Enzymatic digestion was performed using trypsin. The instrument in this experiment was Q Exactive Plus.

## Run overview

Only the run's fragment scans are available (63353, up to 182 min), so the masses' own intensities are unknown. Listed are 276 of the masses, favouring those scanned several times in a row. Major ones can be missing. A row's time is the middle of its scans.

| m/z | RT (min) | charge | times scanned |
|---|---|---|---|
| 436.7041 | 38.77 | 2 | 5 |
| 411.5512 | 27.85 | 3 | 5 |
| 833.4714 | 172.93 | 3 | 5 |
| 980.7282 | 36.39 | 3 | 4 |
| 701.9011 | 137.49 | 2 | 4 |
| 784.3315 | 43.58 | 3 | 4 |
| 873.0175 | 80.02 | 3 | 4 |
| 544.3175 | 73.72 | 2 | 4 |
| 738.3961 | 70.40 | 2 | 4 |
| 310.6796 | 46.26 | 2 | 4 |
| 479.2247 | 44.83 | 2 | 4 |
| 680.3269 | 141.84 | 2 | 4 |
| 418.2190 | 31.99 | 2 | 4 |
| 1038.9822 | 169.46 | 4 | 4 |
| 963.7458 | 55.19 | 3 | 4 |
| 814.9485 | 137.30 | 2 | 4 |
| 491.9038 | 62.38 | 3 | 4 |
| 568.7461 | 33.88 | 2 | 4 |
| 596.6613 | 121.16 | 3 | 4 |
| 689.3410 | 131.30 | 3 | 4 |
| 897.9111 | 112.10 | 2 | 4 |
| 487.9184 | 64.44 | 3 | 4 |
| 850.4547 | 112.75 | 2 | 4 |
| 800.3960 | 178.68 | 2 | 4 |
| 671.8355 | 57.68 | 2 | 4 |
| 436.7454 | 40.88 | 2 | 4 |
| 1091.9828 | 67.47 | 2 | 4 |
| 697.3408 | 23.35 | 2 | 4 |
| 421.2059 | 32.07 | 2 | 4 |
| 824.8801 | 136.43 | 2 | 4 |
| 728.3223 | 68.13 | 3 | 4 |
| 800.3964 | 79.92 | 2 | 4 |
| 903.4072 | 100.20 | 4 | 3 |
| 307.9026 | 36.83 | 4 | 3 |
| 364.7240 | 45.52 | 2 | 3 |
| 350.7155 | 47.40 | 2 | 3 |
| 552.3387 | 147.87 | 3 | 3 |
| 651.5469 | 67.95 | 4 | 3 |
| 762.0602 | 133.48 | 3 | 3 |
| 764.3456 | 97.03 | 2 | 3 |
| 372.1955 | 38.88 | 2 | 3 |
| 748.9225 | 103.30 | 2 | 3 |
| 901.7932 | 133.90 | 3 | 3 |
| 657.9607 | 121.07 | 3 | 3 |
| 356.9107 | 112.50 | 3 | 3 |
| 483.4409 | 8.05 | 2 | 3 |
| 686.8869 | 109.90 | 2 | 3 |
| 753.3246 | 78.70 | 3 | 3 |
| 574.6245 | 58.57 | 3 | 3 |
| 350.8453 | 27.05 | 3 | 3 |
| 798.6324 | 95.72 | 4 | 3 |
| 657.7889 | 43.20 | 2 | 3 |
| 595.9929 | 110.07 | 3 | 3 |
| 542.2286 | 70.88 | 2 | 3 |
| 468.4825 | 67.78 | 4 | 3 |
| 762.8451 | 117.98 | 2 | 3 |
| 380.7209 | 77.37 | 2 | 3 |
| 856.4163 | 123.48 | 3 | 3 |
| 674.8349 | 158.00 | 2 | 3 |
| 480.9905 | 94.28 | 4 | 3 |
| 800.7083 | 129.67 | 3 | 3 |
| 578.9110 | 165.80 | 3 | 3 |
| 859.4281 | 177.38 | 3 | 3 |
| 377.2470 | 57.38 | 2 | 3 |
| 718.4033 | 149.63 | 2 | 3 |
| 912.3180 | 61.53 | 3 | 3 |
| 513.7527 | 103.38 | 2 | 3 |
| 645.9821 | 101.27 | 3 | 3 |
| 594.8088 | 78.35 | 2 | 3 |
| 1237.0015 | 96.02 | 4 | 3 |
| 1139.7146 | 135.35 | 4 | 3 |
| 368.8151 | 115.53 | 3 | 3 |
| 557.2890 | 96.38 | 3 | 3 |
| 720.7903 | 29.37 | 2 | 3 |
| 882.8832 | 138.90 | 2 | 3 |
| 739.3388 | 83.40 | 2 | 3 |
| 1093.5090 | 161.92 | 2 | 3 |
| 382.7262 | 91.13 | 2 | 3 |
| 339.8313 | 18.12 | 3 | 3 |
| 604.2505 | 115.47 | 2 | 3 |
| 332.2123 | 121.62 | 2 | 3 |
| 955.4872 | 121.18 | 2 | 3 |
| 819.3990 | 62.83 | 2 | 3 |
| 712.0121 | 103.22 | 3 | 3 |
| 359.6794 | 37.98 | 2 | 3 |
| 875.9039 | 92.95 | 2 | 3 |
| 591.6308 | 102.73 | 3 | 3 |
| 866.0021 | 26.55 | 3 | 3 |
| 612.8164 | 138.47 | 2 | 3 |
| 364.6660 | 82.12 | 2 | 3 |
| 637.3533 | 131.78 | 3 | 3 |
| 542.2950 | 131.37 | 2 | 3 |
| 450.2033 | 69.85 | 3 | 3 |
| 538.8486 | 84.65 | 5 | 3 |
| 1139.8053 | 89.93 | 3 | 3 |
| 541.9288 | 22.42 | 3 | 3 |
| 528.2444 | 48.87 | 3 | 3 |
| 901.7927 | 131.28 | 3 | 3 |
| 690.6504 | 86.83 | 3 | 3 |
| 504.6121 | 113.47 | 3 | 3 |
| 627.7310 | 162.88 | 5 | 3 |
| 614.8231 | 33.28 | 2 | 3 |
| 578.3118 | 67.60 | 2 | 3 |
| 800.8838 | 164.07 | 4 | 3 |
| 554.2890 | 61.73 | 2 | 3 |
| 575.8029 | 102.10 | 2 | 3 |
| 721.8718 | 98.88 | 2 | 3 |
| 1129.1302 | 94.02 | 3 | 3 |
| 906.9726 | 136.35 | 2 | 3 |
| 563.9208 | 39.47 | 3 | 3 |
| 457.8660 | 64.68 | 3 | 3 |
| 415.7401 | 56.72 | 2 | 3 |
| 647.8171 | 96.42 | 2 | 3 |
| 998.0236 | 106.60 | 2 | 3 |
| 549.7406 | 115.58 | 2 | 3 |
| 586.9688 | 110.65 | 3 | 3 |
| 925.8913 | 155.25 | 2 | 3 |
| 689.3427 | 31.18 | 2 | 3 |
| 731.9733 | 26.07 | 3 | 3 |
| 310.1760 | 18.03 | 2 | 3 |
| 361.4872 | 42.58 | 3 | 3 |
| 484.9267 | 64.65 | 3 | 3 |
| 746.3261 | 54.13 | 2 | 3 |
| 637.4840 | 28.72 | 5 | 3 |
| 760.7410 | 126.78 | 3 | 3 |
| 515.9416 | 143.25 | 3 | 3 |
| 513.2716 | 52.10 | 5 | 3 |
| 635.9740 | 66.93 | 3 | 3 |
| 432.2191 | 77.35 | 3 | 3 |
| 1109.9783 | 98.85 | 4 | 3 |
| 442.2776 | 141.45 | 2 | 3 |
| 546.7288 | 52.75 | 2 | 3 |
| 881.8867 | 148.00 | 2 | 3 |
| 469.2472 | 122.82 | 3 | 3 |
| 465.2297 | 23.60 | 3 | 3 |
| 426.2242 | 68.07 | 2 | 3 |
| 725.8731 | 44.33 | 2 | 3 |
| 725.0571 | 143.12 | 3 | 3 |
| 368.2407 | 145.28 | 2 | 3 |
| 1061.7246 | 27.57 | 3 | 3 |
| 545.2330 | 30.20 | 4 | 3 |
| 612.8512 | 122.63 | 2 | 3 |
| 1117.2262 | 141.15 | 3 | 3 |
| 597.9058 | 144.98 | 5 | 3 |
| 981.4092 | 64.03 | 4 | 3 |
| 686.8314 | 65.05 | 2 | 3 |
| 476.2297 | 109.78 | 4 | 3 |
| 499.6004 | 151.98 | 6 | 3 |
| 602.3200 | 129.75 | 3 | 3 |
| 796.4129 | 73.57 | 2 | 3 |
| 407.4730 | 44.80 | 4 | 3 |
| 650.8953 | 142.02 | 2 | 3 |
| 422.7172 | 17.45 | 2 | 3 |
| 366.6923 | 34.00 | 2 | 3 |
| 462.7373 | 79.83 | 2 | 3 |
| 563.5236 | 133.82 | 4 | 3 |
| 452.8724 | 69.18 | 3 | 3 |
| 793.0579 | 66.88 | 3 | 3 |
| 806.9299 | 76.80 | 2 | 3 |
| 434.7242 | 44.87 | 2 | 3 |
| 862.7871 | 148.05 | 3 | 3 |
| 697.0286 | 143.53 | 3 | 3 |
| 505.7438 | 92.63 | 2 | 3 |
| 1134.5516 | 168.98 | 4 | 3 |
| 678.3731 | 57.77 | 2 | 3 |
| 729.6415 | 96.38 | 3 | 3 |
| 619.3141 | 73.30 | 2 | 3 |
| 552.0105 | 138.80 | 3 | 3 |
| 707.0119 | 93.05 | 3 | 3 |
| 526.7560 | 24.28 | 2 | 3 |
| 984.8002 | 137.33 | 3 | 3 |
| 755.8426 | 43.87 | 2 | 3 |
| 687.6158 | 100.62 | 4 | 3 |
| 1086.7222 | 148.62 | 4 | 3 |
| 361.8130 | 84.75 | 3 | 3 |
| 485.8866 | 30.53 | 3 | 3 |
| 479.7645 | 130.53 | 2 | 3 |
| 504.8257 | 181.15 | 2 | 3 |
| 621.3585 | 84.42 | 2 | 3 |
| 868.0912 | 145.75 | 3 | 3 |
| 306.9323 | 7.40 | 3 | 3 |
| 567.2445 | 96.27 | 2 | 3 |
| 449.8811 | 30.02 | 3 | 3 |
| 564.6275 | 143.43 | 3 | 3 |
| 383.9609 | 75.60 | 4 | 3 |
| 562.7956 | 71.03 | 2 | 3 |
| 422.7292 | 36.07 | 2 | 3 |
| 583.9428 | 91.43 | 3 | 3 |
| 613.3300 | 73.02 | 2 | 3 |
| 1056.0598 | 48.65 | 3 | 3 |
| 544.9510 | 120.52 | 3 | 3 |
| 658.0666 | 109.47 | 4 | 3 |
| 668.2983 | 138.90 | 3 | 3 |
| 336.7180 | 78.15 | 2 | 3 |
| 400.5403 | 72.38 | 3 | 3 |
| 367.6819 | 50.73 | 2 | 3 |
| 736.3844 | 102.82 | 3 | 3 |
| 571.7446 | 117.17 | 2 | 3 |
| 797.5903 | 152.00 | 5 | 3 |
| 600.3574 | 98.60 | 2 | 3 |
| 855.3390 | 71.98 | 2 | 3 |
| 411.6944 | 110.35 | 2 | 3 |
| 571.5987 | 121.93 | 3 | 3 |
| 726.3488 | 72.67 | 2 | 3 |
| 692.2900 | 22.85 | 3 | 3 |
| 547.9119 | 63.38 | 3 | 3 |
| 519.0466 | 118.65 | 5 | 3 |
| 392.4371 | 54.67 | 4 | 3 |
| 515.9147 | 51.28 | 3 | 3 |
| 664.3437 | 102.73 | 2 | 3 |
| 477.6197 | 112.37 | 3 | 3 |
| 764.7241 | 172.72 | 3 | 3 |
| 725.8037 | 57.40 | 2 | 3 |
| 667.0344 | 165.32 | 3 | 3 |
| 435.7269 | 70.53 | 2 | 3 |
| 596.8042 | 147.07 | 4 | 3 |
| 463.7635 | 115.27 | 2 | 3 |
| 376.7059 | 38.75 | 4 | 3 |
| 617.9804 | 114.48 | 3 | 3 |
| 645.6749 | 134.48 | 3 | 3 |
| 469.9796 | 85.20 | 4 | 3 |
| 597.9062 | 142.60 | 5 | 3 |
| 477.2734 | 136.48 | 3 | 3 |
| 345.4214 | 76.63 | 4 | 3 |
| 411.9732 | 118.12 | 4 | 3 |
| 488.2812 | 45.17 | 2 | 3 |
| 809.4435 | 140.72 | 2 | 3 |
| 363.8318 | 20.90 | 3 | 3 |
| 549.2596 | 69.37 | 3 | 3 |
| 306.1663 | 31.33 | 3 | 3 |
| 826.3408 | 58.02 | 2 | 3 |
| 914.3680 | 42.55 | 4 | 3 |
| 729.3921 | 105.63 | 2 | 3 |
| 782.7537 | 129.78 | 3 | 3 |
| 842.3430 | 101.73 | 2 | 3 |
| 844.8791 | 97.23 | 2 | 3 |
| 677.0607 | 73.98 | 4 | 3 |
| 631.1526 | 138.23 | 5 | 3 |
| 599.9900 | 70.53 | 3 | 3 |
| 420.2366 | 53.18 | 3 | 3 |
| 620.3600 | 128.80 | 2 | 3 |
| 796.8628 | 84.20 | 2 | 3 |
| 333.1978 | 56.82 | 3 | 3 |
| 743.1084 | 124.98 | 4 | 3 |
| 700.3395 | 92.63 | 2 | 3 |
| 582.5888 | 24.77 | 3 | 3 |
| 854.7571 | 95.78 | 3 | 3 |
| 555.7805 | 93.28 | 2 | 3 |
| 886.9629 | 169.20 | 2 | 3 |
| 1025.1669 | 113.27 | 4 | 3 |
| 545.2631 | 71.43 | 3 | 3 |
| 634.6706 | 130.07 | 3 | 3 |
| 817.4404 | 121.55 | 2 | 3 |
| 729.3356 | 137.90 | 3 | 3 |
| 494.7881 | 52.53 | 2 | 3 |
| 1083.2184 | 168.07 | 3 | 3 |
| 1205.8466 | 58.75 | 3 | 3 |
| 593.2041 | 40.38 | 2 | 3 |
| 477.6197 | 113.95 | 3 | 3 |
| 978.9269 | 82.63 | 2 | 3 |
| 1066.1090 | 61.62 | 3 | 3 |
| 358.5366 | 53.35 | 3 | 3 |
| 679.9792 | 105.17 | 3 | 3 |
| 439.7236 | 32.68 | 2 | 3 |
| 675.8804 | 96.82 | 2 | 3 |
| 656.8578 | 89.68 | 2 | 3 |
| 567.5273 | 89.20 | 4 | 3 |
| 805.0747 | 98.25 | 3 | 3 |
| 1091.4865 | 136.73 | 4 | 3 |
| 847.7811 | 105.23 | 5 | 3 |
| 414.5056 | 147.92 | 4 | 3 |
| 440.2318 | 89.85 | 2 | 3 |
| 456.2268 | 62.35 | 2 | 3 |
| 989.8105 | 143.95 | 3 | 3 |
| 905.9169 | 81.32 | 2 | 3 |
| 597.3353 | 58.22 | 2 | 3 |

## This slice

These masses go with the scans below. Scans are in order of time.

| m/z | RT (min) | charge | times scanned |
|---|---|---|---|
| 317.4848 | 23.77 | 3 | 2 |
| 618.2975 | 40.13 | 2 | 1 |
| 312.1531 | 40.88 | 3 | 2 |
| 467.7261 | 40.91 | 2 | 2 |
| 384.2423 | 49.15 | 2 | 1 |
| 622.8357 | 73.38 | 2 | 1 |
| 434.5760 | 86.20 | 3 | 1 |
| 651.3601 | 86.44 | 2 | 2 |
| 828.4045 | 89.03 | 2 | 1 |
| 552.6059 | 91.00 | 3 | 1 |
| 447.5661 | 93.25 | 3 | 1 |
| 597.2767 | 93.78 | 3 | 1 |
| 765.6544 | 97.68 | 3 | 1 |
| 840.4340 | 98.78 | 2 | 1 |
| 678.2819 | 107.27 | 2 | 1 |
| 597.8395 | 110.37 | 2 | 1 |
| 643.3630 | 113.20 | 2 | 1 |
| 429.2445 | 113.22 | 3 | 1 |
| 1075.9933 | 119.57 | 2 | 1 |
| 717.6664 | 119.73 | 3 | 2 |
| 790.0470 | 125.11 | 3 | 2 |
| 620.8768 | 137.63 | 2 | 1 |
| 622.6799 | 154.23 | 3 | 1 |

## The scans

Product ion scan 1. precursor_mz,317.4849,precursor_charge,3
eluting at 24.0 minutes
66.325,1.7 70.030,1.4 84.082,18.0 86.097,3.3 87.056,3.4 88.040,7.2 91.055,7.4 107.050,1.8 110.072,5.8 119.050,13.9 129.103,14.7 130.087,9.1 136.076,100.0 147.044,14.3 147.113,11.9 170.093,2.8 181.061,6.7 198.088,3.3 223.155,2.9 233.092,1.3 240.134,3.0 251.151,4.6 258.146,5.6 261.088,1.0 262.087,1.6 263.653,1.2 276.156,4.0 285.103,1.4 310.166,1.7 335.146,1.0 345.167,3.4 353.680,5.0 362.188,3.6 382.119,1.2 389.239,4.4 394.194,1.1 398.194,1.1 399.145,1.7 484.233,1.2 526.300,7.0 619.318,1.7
First choice: YNM[+15.9949]HLEK, 99%
Ion assignments: y1 at 147.11, y2 at 276.16, y3 at 389.24, y4 at 526.30, y4^2 at 263.65, y6^2 at 394.19, y1-H2O at 129.10, y1-NH3 at 130.09, y2-H2O at 258.15, b2-NH3 at 261.09, internal HL-CO at 223.16, internal HL at 251.15, internal NM[+15.9949] at 262.09, internal M[+15.9949]H at 285.10, internal NM[+15.9949]H at 399.15, immonium K-NH3 at 84.08, immonium L/I at 86.10, immonium N at 87.06, immonium H at 110.07, immonium Y at 136.08

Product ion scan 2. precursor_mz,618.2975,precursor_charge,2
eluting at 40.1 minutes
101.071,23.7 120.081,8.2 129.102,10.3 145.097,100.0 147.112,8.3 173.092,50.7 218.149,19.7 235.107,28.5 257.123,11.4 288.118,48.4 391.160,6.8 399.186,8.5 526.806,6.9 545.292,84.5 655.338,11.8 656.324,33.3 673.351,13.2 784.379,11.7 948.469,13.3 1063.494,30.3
First choice: TADFQQPTEAK, 99%
Ion assignments: y1 at 147.11, y2 at 218.15, y5 at 545.29, y6 at 673.35, y8 at 948.47, y9 at 1063.49, b2 at 173.09, b3 at 288.12, y1-H2O at 129.10, y6-H2O at 655.34, y6-NH3 at 656.32, y7-NH3 at 784.38, a2 at 145.10, internal QQ at 257.12, internal DFQ at 391.16, internal PTEA at 399.19, immonium Q at 101.07, immonium F at 120.08

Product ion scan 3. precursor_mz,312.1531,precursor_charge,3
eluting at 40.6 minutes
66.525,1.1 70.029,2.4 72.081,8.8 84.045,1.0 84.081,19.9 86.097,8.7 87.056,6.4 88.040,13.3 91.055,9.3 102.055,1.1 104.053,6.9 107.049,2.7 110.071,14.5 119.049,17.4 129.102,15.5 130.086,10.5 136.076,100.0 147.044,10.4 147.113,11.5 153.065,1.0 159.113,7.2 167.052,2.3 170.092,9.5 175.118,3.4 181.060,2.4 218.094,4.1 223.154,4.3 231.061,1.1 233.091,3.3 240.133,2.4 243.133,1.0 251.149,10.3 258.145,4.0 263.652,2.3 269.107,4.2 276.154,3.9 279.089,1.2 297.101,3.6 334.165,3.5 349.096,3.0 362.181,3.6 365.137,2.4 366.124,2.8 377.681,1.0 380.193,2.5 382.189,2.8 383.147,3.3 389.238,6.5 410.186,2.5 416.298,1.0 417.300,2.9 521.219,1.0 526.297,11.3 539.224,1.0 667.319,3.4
Against scan 1, this peptide measures about 16.00 Da lighter. Recurring here: that scan's y1, y2, y3, y4 and y4^2.
First choice: YNMHLEK, 95%
Ion assignments: y1 at 147.11, y2 at 276.15, y3 at 389.24, y4 at 526.30, y4^2 at 263.65, y1-H2O at 129.10, y1-NH3 at 130.09, y2-H2O at 258.15, y6-NH3^2 at 377.68, internal HL-CO at 223.15, internal LE at 243.13, internal HL at 251.15, internal MH at 269.11, internal HLE-H2O at 362.18, internal HLE at 380.19, internal MHL at 382.19, internal NMH at 383.15, immonium E-H2O at 84.05, immonium K-NH3 at 84.08, immonium L/I at 86.10, immonium N at 87.06, immonium E at 102.06, immonium M at 104.05, immonium H at 110.07, immonium Y at 136.08

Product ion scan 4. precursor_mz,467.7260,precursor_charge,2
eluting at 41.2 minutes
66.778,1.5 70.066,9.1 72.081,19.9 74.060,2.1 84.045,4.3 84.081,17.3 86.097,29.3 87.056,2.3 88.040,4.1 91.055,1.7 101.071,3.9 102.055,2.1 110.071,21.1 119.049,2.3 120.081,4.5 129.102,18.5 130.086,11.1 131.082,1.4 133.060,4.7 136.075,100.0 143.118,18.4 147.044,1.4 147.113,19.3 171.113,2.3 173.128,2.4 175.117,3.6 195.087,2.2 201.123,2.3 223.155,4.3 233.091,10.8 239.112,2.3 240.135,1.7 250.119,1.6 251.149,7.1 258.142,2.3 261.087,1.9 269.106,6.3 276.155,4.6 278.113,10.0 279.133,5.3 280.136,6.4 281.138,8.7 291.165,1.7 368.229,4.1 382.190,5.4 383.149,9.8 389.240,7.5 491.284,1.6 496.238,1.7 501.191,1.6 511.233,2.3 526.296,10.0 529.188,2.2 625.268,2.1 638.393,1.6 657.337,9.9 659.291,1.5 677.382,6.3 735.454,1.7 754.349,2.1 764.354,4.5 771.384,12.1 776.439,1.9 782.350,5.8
The same neutral mass as scan 3, in a different charge state. Shared peaks include scan 3's y1, y2, y3 and y4.
First choice: YNMHLEK, 99%
Ion assignments: y1 at 147.11, y2 at 276.16, y3 at 389.24, y4 at 526.30, y5 at 657.34, y6 at 771.38, b2 at 278.11, b5 at 659.29, y1-H2O at 129.10, y1-NH3 at 130.09, y2-H2O at 258.14, y6-NH3 at 754.35, b2-NH3 at 261.09, b4-NH3 at 529.19, a2 at 250.12, internal HL-CO at 223.16, internal HL at 251.15, internal MH at 269.11, internal MHL at 382.19, internal NMH at 383.15, internal MHLE at 511.23, immonium E-H2O at 84.05, immonium K-NH3 at 84.08, immonium L/I at 86.10, immonium N at 87.06, immonium E at 102.06, immonium H at 110.07, immonium Y at 136.08

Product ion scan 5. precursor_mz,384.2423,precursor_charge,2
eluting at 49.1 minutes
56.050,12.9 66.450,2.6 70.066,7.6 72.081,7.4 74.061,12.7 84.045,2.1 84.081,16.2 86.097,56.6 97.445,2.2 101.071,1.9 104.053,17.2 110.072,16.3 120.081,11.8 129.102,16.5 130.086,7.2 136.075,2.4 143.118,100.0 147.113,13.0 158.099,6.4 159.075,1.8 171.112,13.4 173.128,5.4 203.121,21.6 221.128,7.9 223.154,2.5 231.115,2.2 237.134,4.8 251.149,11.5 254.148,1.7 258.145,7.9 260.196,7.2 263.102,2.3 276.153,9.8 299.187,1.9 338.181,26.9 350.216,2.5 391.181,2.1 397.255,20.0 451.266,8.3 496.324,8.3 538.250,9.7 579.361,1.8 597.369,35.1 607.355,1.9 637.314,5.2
First choice: GLTVHLK, 85%; alternatively another sequence or form, 15%
Ion assignments: y1 at 147.11, y2 at 260.20, y3 at 397.26, y4 at 496.32, y5 at 597.37, y5^2 at 299.19, b2 at 171.11, y1-H2O at 129.10, y1-NH3 at 130.09, y5-H2O at 579.36, b3-H2O at 254.15, a2 at 143.12, internal HL-CO at 223.15, internal VH at 237.13, internal HL at 251.15, internal TVH at 338.18, internal VHL at 350.22, internal LTVH at 451.27, immonium V at 72.08, immonium T at 74.06, immonium K-NH3 at 84.08, immonium L/I at 86.10, immonium H at 110.07

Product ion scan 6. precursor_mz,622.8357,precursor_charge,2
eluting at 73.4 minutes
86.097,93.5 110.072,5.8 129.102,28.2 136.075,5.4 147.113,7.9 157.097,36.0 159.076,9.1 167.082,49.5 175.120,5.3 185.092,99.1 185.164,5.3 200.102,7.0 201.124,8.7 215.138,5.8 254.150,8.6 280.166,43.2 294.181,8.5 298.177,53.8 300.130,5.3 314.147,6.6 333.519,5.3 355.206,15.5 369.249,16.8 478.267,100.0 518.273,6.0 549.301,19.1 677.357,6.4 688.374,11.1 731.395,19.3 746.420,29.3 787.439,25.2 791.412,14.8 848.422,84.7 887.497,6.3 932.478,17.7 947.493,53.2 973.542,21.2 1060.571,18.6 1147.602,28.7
First choice: PSIVGNQAPSFK, 99%
Ion assignments: y1 at 147.11, y2 at 294.18, y4 at 478.27, y5 at 549.30, y6 at 677.36, y7 at 791.41, y8 at 848.42, y9 at 947.49, y10 at 1060.57, y11 at 1147.60, b2 at 185.09, b3 at 298.18, y1-H2O at 129.10, b2-H2O at 167.08, b3-H2O at 280.17, a2 at 157.10, internal QA at 200.10, internal SI at 201.12, internal GNQ at 300.13, internal NQA at 314.15, immonium L/I at 86.10
Further peaks fit a co-eluting peptide: GTLSVVAVYHAK/2 at m/z 622.85, with b2 at 159.08, y3 at 355.21, y4 at 518.27, y6 at 688.37, y9 at 973.54

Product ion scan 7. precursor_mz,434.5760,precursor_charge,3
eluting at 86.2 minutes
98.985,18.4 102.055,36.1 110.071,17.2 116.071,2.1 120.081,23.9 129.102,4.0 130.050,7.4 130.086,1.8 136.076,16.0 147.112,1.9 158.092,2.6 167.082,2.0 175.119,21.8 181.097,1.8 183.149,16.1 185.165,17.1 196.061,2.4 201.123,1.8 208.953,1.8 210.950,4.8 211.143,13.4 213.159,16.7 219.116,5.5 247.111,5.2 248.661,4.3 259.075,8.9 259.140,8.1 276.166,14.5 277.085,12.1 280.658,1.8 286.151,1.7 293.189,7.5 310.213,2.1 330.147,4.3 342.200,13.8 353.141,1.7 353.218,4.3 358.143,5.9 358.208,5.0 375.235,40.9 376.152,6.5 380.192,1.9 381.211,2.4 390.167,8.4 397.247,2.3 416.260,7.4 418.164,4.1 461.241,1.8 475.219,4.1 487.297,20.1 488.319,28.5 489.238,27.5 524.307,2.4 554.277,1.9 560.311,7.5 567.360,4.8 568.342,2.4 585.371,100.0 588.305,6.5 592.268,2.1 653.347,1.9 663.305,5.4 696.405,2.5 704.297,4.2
First choice: VLEM[+15.9949]VEPLVTR, 99%
Ion assignments: y1 at 175.12, y2 at 276.17, y3 at 375.24, y4 at 488.32, y5 at 585.37, y5^2 at 293.19, b2 at 213.16, b3 at 342.20, b4 at 489.24, b5 at 588.31, y1-NH3 at 158.09, y2-NH3 at 259.14, y3-NH3 at 358.21, y5-H2O at 567.36, y5-NH3 at 568.34, y6-H2O at 696.41, b5-CH4SO at 524.31, b6-CH4SO at 653.35, a2 at 185.17, a4 at 461.24, a5 at 560.31, internal PL-CO at 183.15, internal VT at 201.12, internal PL at 211.14, internal M[+15.9949]V-CO at 219.12, internal M[+15.9949]V at 247.11, internal EM[+15.9949]-H2O at 259.08, internal EM[+15.9949] at 277.09, internal PLV at 310.21, internal EM[+15.9949]V-H2O at 358.14, internal EM[+15.9949]V at 376.15, internal LEM[+15.9949] at 390.17, immonium E at 102.06

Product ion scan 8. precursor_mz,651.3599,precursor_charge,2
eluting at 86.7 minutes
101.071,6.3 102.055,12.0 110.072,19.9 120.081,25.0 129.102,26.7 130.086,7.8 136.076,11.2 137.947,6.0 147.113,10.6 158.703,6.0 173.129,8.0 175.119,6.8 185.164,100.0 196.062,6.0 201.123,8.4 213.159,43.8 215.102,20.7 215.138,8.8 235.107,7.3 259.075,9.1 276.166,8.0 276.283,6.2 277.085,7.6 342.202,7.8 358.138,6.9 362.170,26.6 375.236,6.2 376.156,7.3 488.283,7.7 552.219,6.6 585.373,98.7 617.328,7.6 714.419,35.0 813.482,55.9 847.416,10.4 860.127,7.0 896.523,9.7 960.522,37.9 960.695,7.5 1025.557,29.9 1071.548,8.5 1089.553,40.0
Same neutral mass as scan 7, in a different charge state. The peaks in common include that scan's b2, b3, y1, y2, y3 and y5.
First choice: VLEM[+15.9949]VEPLVTR, 99%
Ion assignments: y1 at 175.12, y2 at 276.17, y3 at 375.24, y5 at 585.37, y6 at 714.42, y7 at 813.48, y8 at 960.52, y9 at 1089.55, b2 at 213.16, b3 at 342.20, y8-CH4SO at 896.52, y9-CH4SO at 1025.56, y9-H2O at 1071.55, a2 at 185.16, internal VT-CO at 173.13, internal VT at 201.12, internal EM[+15.9949]-H2O at 259.08, internal EM[+15.9949] at 277.09, internal EM[+15.9949]V at 376.16, immonium E at 102.06

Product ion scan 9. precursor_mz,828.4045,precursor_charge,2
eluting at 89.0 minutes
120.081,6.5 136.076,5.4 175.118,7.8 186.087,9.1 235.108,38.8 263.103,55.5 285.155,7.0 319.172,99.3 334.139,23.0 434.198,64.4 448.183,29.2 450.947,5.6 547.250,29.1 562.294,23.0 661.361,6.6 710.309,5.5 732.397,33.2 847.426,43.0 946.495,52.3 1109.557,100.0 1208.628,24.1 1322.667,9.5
First choice: DFANVYVDAVKDSGR, 99%
Ion assignments: y1 at 175.12, y3 at 319.17, y4 at 434.20, y5 at 562.29, y6 at 661.36, y7 at 732.40, y8 at 847.43, y9 at 946.50, y10 at 1109.56, y11 at 1208.63, y12 at 1322.67, b2 at 263.10, b3 at 334.14, b4 at 448.18, b5 at 547.25, b6 at 710.31, a2 at 235.11, internal AN at 186.09, internal ANV at 285.16, immonium F at 120.08, immonium Y at 136.08

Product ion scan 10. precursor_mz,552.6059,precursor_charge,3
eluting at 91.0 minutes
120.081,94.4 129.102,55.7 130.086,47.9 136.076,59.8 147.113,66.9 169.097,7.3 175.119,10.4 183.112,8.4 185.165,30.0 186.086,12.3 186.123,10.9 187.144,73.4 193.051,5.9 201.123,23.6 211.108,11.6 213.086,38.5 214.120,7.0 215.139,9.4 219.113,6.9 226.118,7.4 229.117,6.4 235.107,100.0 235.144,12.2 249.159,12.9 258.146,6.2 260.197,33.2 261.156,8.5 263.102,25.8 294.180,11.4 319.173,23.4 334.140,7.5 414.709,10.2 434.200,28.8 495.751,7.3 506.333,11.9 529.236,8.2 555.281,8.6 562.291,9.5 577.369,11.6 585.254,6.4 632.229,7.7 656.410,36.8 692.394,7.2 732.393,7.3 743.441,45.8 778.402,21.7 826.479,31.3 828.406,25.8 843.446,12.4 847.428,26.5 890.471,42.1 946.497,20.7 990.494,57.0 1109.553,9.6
Same neutral mass as scan 9, in a different charge state, but 2 min later. Shared peaks include that scan's y1, y3, y4, y5, y7, y8, y9 and y10.
First choice: DFANVYVDAVKDSGR, 99%
Ion assignments: y1 at 175.12, y3 at 319.17, y4 at 434.20, y5 at 562.29, y7 at 732.39, y8 at 847.43, y9 at 946.50, y10 at 1109.55, y10^2 at 555.28, b2 at 263.10, b3 at 334.14, b5-H2O at 529.24, a2 at 235.11, precursor^2 at 828.41, immonium F at 120.08, immonium Y at 136.08

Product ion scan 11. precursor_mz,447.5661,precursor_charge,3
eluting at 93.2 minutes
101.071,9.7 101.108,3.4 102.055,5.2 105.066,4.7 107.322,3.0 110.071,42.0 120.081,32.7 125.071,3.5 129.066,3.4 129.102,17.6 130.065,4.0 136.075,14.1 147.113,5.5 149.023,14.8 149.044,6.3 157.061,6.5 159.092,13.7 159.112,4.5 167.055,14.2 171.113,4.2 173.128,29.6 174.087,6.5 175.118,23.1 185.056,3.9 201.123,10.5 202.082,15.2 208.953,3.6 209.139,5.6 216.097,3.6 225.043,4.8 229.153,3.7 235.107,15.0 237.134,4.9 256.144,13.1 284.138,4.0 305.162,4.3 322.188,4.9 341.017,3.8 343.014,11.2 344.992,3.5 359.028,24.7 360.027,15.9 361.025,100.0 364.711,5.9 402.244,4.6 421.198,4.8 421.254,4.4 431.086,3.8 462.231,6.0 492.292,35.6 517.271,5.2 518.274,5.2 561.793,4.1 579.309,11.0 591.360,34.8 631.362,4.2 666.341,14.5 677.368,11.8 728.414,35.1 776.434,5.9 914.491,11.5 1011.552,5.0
First choice: NSQPWHVAVFR, 99%
Ion assignments: y1 at 175.12, y2 at 322.19, y3 at 421.25, y4 at 492.29, y5 at 591.36, y6 at 728.41, y6^2 at 364.71, y7 at 914.49, y8 at 1011.55, b2 at 202.08, y2-NH3 at 305.16, y9-NH3^2 at 561.79, b2-NH3 at 185.06, a2 at 174.09, internal PWH at 421.20, immonium Q at 101.07, immonium H at 110.07, immonium F at 120.08, immonium W at 159.09

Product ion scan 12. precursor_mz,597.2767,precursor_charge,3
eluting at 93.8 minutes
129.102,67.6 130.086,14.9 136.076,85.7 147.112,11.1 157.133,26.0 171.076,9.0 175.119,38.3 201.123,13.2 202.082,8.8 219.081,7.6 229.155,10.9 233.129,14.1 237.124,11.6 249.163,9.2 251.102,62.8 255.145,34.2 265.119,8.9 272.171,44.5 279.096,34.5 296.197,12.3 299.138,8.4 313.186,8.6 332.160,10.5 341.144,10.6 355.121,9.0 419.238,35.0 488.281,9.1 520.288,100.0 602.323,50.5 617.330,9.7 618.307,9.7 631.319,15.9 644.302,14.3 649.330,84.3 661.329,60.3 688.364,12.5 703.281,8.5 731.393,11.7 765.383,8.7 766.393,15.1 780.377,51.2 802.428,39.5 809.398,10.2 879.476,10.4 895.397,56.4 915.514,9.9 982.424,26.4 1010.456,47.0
First choice: KPYASNFSDMETFPR, 99%
Ion assignments: y1 at 175.12, y2 at 272.17, y3 at 419.24, y4 at 520.29, y5 at 649.33, y6 at 780.38, y7 at 895.40, y8 at 982.42, b6 at 661.33, b9 at 1010.46, y2-NH3 at 255.15, y5-H2O at 631.32, b6-NH3 at 644.30, internal SN at 202.08, internal PYA at 332.16, immonium Y at 136.08

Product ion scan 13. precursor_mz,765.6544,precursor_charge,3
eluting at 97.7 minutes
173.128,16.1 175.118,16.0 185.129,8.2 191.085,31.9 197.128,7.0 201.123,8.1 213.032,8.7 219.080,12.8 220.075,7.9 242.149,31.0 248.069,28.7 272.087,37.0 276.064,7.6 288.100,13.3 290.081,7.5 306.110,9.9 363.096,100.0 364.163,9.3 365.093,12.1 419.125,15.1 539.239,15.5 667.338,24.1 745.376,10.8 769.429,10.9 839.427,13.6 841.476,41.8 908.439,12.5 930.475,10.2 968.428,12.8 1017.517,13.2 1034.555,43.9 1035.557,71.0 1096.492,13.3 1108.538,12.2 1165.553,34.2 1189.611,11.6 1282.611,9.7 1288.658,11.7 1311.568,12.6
First choice: SMSIC[+57.0215]EEFSQQADDKGC[+57.0215]FR, 90%
Ion assignments: y1 at 175.12, y4 at 539.24, y5 at 667.34, y8 at 968.43, y9 at 1096.49, y11 at 1311.57, b2 at 219.08, b3 at 306.11, b3-H2O at 288.10, a2 at 191.09, internal C[+57.0215]EE at 419.13

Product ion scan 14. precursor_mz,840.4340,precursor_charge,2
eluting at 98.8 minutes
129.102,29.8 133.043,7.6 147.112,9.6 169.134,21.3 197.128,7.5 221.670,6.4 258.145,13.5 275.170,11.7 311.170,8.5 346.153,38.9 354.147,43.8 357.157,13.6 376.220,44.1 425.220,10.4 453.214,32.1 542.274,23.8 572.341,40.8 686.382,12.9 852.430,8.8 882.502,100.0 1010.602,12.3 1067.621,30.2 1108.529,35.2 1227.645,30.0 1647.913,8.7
First choice: C[+39.9949]LPVC[+57.0215]GKPVNPVTQK, 70%; alternatively another sequence or form, 30%
Ion assignments: y1 at 147.11, y2 at 275.17, y3 at 376.22, y5 at 572.34, y6 at 686.38, y8 at 882.50, y9 at 1010.60, y10 at 1067.62, y11 at 1227.65, b3 at 354.15, b4 at 453.21, b10 at 1108.53, y1-H2O at 129.10, y2-NH3 at 258.15, a4 at 425.22, internal PV-CO at 169.13, internal PV at 197.13, internal PVN at 311.17, internal C[+57.0215]GK at 346.15, internal PVC[+57.0215] at 357.16, internal PVC[+57.0215]GK at 542.27, immonium C(cam) at 133.04

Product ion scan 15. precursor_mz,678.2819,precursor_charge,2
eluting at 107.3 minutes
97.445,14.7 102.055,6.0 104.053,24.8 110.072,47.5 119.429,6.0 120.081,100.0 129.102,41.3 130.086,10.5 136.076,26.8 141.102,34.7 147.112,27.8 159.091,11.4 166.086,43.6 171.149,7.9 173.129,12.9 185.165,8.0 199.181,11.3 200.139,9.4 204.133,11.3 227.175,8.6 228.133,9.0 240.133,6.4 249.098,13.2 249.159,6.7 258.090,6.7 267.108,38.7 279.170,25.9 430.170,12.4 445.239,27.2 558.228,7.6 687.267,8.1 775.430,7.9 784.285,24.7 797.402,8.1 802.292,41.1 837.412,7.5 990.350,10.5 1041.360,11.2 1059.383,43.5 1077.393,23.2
First choice: EHYQEDMGSLF, 99%
Ion assignments: y1 at 166.09, y2 at 279.17, b2 at 267.11, b3 at 430.17, b4 at 558.23, b5 at 687.27, b6 at 802.29, b8 at 990.35, b9 at 1077.39, b2-H2O at 249.10, b6-H2O at 784.29, b9-H2O at 1059.38, a1 at 102.06, immonium M at 104.05, immonium H at 110.07, immonium F at 120.08, immonium Y at 136.08

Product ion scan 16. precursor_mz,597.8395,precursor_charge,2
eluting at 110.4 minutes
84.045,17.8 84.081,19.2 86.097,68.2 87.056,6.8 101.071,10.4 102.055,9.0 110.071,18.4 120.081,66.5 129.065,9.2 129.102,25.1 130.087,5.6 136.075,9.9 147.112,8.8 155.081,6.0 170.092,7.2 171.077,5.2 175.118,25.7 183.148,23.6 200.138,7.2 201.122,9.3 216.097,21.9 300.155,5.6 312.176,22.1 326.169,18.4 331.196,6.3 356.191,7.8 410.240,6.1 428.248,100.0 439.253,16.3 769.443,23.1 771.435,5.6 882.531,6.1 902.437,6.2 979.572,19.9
First choice: TNPLDLLPPSK, 99%
Ion assignments: y1 at 147.11, y3 at 331.20, y4 at 428.25, y7 at 769.44, y8 at 882.53, y9 at 979.57, b2 at 216.10, y1-H2O at 129.10, y1-NH3 at 130.09, y4-H2O at 410.24, internal PLD at 326.17, internal PLDL at 439.25, immonium K-NH3 at 84.08, immonium L/I at 86.10, immonium N at 87.06

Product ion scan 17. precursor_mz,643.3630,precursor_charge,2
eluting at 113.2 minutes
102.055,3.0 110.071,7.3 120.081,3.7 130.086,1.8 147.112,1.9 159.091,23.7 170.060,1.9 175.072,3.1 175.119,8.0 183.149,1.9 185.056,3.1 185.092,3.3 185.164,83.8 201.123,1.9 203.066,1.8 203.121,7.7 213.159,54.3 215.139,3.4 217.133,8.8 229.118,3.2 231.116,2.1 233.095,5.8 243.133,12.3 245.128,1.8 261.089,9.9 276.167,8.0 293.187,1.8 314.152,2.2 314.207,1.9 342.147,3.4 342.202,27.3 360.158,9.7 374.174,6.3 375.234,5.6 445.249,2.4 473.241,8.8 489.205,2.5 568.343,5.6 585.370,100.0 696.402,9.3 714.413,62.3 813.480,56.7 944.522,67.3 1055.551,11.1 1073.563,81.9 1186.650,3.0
Relative to scan 8, this peptide measures about 15.99 Da lighter. The peaks in common include scan 8's b2, b3, y1, y2, y3, y5, y6 and y7. Shifted by that mass: scan 8's y8 to 944.52, y9 to 1073.56.
First choice: VLEMVEPLVTR, 99%
Ion assignments: y1 at 175.12, y2 at 276.17, y3 at 375.23, y5 at 585.37, y5^2 at 293.19, y6 at 714.41, y7 at 813.48, y8 at 944.52, y9 at 1073.56, y10 at 1186.65, b2 at 213.16, b3 at 342.20, b4 at 473.24, y5-NH3 at 568.34, y6-H2O at 696.40, y9-H2O at 1055.55, a2 at 185.16, a3 at 314.21, a4 at 445.25, internal VT at 201.12, internal MV-CO at 203.12, internal LE-CO at 215.14, internal VE at 229.12, internal MV at 231.12, internal EM-CO at 233.10, internal LE at 243.13, internal EM at 261.09, internal EMV-H2O at 342.15, internal EMV at 360.16, internal LEM at 374.17, immonium E at 102.06

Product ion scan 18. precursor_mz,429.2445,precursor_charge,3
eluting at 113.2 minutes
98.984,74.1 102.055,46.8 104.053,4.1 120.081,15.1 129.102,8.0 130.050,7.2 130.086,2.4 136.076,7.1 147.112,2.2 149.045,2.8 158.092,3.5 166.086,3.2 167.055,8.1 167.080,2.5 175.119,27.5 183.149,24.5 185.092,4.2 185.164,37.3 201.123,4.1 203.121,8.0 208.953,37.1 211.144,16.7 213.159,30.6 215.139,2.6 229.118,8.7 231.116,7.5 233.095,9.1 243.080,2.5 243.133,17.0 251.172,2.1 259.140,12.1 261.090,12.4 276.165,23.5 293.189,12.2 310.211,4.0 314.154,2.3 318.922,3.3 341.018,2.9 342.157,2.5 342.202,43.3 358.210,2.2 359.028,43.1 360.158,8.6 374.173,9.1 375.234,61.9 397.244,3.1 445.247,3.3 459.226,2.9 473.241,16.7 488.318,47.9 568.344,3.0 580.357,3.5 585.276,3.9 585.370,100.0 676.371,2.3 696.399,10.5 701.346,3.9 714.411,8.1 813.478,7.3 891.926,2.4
The same neutral mass as scan 17, at another charge and at about the same time. The peaks in common include that scan's b4, y1, y2, y3, y5, y5^2, y6 and y7.
First choice: VLEMVEPLVTR, 99%
Ion assignments: y1 at 175.12, y2 at 276.17, y3 at 375.23, y4 at 488.32, y5 at 585.37, y5^2 at 293.19, y6 at 714.41, y7 at 813.48, b2 at 213.16, b3 at 342.20, b4 at 473.24, b6 at 701.35, y1-NH3 at 158.09, y2-NH3 at 259.14, y3-NH3 at 358.21, y5-NH3 at 568.34, y6-H2O at 696.40, a2 at 185.16, a4 at 445.25, internal PL-CO at 183.15, internal VT at 201.12, internal MV-CO at 203.12, internal PL at 211.14, internal LE-CO at 215.14, internal VE at 229.12, internal MV at 231.12, internal EM-CO at 233.10, internal EM-H2O at 243.08, internal LE at 243.13, internal EM at 261.09, internal PLV at 310.21, internal EMV at 360.16, internal LEM at 374.17, immonium E at 102.06, immonium M at 104.05

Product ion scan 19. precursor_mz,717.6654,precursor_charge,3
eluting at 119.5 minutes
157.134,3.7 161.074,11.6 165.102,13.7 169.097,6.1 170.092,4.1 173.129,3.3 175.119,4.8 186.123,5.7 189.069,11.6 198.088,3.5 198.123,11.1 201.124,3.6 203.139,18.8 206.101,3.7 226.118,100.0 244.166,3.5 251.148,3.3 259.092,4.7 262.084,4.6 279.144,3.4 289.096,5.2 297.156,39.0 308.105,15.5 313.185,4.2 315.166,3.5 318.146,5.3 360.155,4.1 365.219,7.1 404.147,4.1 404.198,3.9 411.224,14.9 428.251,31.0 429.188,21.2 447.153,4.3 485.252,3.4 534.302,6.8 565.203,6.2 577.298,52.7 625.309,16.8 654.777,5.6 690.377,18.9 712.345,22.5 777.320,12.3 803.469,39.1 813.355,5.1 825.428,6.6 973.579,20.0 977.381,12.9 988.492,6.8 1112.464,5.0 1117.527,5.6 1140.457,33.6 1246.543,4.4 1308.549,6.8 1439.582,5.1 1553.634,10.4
First choice: FC[+57.0215]QEFQHYPAMGGVAPQAL, 99%
Ion assignments: y2 at 203.14, y4 at 428.25, b2 at 308.11, b4 at 565.20, b7 at 977.38, b8 at 1140.46, b10 at 1308.55, b10^2 at 654.78, b11 at 1439.58, b13 at 1553.63, b13^2 at 777.32, y3-H2O at 313.19, y4-NH3 at 411.22, a8 at 1112.46, internal APQ at 297.16, internal QHY at 429.19

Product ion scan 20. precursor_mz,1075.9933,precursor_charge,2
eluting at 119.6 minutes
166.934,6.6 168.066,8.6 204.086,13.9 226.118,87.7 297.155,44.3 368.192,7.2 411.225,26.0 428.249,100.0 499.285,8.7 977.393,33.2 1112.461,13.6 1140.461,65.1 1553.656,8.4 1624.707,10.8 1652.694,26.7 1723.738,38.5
The same neutral mass as scan 19, in a different charge state and at about the same time. Shared peaks include that scan's b7, b8, b13 and y4.
First choice: FC[+57.0215]QEFQHYPAMGGVAPQAL, 90%
Ion assignments: y4 at 428.25, y5 at 499.29, b7 at 977.39, b8 at 1140.46, b13 at 1553.66, b14 at 1652.69, b15 at 1723.74, y4-NH3 at 411.23, a8 at 1112.46, a14 at 1624.71, internal PQ at 226.12, internal APQ at 297.16, internal APQA at 368.19

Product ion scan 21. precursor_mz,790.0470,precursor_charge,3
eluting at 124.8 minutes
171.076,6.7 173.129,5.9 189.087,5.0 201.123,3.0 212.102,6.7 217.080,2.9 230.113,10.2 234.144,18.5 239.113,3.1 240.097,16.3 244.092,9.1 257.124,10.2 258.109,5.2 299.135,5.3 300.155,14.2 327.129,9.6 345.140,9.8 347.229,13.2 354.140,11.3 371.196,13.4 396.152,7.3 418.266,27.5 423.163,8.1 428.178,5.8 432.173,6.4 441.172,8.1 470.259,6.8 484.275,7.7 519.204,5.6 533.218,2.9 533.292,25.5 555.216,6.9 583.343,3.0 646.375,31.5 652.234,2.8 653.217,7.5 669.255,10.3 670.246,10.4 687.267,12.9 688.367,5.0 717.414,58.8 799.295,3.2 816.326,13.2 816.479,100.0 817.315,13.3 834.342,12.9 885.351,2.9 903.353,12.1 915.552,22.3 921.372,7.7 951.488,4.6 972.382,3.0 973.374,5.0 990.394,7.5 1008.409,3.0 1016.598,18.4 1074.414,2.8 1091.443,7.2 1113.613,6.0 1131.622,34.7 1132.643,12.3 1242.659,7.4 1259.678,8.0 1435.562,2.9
First choice: QQNSN[+0.9840]GGFSSTQDTVVALDALSK, 85%; alternatively another sequence or form, 15%
Ion assignments: y2 at 234.14, y3 at 347.23, y4 at 418.27, y5 at 533.29, y6 at 646.38, y7 at 717.41, y8 at 816.48, y9 at 915.55, y10 at 1016.60, y11 at 1131.62, y12 at 1259.68, b2 at 257.12, b7 at 687.27, b8 at 834.34, b9 at 921.37, b10 at 1008.41, y4-NH3^2 at 201.12, y11-H2O at 1113.61, y12-NH3 at 1242.66, b2-H2O at 239.11, b2-NH3 at 240.10, b3-NH3 at 354.14, b4-NH3 at 441.17, b5-H2O at 555.22, b7-H2O at 669.26, b7-NH3 at 670.25, b8-H2O at 816.33, b8-NH3 at 817.32, b9-H2O at 903.35, b10-H2O at 990.39, b11-H2O at 1091.44, b14-H2O at 1435.56, internal ST-H2O at 171.08, internal ST at 189.09, internal TQ-H2O at 212.10, internal DT at 217.08, internal TQ at 230.11, internal QD at 244.09, internal ALD at 300.16, internal TQD-H2O at 327.13, internal TQD at 345.14, internal STQD at 432.17

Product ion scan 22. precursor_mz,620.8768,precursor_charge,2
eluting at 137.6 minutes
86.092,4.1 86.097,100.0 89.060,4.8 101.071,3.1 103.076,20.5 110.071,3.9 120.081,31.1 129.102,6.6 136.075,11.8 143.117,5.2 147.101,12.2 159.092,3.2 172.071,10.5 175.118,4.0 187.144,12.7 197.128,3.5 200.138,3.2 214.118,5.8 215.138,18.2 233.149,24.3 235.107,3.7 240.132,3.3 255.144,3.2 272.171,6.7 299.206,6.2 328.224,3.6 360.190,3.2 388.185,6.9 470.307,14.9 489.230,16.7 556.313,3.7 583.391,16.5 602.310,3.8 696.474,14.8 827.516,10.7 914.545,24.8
First choice: VGGISMLIVVPR, 99%
Ion assignments: y1 at 175.12, y2 at 272.17, y4 at 470.31, y5 at 583.39, y6 at 696.47, y7 at 827.52, y8 at 914.55, b3 at 214.12, y2-NH3 at 255.14, a2 at 129.10, internal VP at 197.13, immonium L/I at 86.10

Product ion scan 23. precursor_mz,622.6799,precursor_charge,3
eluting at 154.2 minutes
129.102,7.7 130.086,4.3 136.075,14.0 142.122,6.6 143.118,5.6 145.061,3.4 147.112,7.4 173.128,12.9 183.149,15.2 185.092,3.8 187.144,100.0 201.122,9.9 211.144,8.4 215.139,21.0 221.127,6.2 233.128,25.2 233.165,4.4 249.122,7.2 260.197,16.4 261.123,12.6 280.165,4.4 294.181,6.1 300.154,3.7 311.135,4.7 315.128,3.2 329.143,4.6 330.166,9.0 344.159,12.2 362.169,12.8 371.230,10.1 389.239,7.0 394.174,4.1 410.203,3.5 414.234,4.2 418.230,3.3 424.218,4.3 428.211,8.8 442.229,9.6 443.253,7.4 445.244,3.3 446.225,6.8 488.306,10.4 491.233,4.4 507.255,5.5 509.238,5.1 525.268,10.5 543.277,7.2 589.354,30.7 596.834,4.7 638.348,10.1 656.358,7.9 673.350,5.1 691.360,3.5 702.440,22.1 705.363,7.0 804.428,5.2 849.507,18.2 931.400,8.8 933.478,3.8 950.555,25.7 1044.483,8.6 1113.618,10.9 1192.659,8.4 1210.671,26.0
First choice: TISGSPLPYTFITVEIK, 99%
Ion assignments: y1 at 147.11, y2 at 260.20, y3 at 389.24, y4 at 488.31, y5 at 589.35, y6 at 702.44, y7 at 849.51, y8 at 950.56, y9 at 1113.62, y10 at 1210.67, b2 at 215.14, b5 at 446.23, b6 at 543.28, b7 at 656.36, y1-H2O at 129.10, y1-NH3 at 130.09, y3-H2O at 371.23, y10-H2O at 1192.66, y10-H2O^2 at 596.83, b5-H2O at 428.21, b6-H2O at 525.27, b7-H2O at 638.35, a2 at 187.14, a5 at 418.23, internal SG at 145.06, internal IS-CO at 173.13, internal PL-CO at 183.15, internal SP at 185.09, internal IS at 201.12, internal PL at 211.14, internal TF-CO at 221.13, internal PY-CO at 233.13, internal TF at 249.12, internal PY at 261.12, internal SGSP at 329.14, internal TVE at 330.17, internal PYT-H2O at 344.16, internal PYT at 362.17, internal ITVE at 443.25, internal PYTF at 509.24, immonium Y at 136.08

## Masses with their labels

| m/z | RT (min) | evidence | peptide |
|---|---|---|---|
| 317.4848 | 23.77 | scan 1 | YNM[+15.9949]HLEK |
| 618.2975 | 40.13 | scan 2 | TADFQQPTEAK |
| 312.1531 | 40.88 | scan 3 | YNMHLEK |
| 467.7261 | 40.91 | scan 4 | YNMHLEK |
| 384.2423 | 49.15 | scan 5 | GLTVHLK |
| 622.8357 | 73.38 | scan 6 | PSIVGNQAPSFK |
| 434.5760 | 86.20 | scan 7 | VLEM[+15.9949]VEPLVTR |
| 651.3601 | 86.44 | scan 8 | VLEM[+15.9949]VEPLVTR |
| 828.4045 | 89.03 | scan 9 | DFANVYVDAVKDSGR |
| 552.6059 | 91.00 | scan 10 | DFANVYVDAVKDSGR |
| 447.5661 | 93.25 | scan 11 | NSQPWHVAVFR |
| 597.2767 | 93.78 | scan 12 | KPYASNFSDMETFPR |
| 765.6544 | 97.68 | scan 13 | SMSIC[+57.0215]EEFSQQADDKGC[+57.0215]FR |
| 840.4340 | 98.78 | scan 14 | C[+39.9949]LPVC[+57.0215]GKPVNPVTQK (uncertain) |
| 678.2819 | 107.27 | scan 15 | EHYQEDMGSLF |
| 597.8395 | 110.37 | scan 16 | TNPLDLLPPSK |
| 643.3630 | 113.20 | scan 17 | VLEMVEPLVTR |
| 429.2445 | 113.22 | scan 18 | VLEMVEPLVTR |
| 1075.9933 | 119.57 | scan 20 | FC[+57.0215]QEFQHYPAMGGVAPQAL |
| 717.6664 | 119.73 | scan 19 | FC[+57.0215]QEFQHYPAMGGVAPQAL |
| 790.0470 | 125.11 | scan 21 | QQNSN[+0.9840]GGFSSTQDTVVALDALSK |
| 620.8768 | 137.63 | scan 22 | VGGISMLIVVPR |
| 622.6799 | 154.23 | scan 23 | TISGSPLPYTFITVEIK |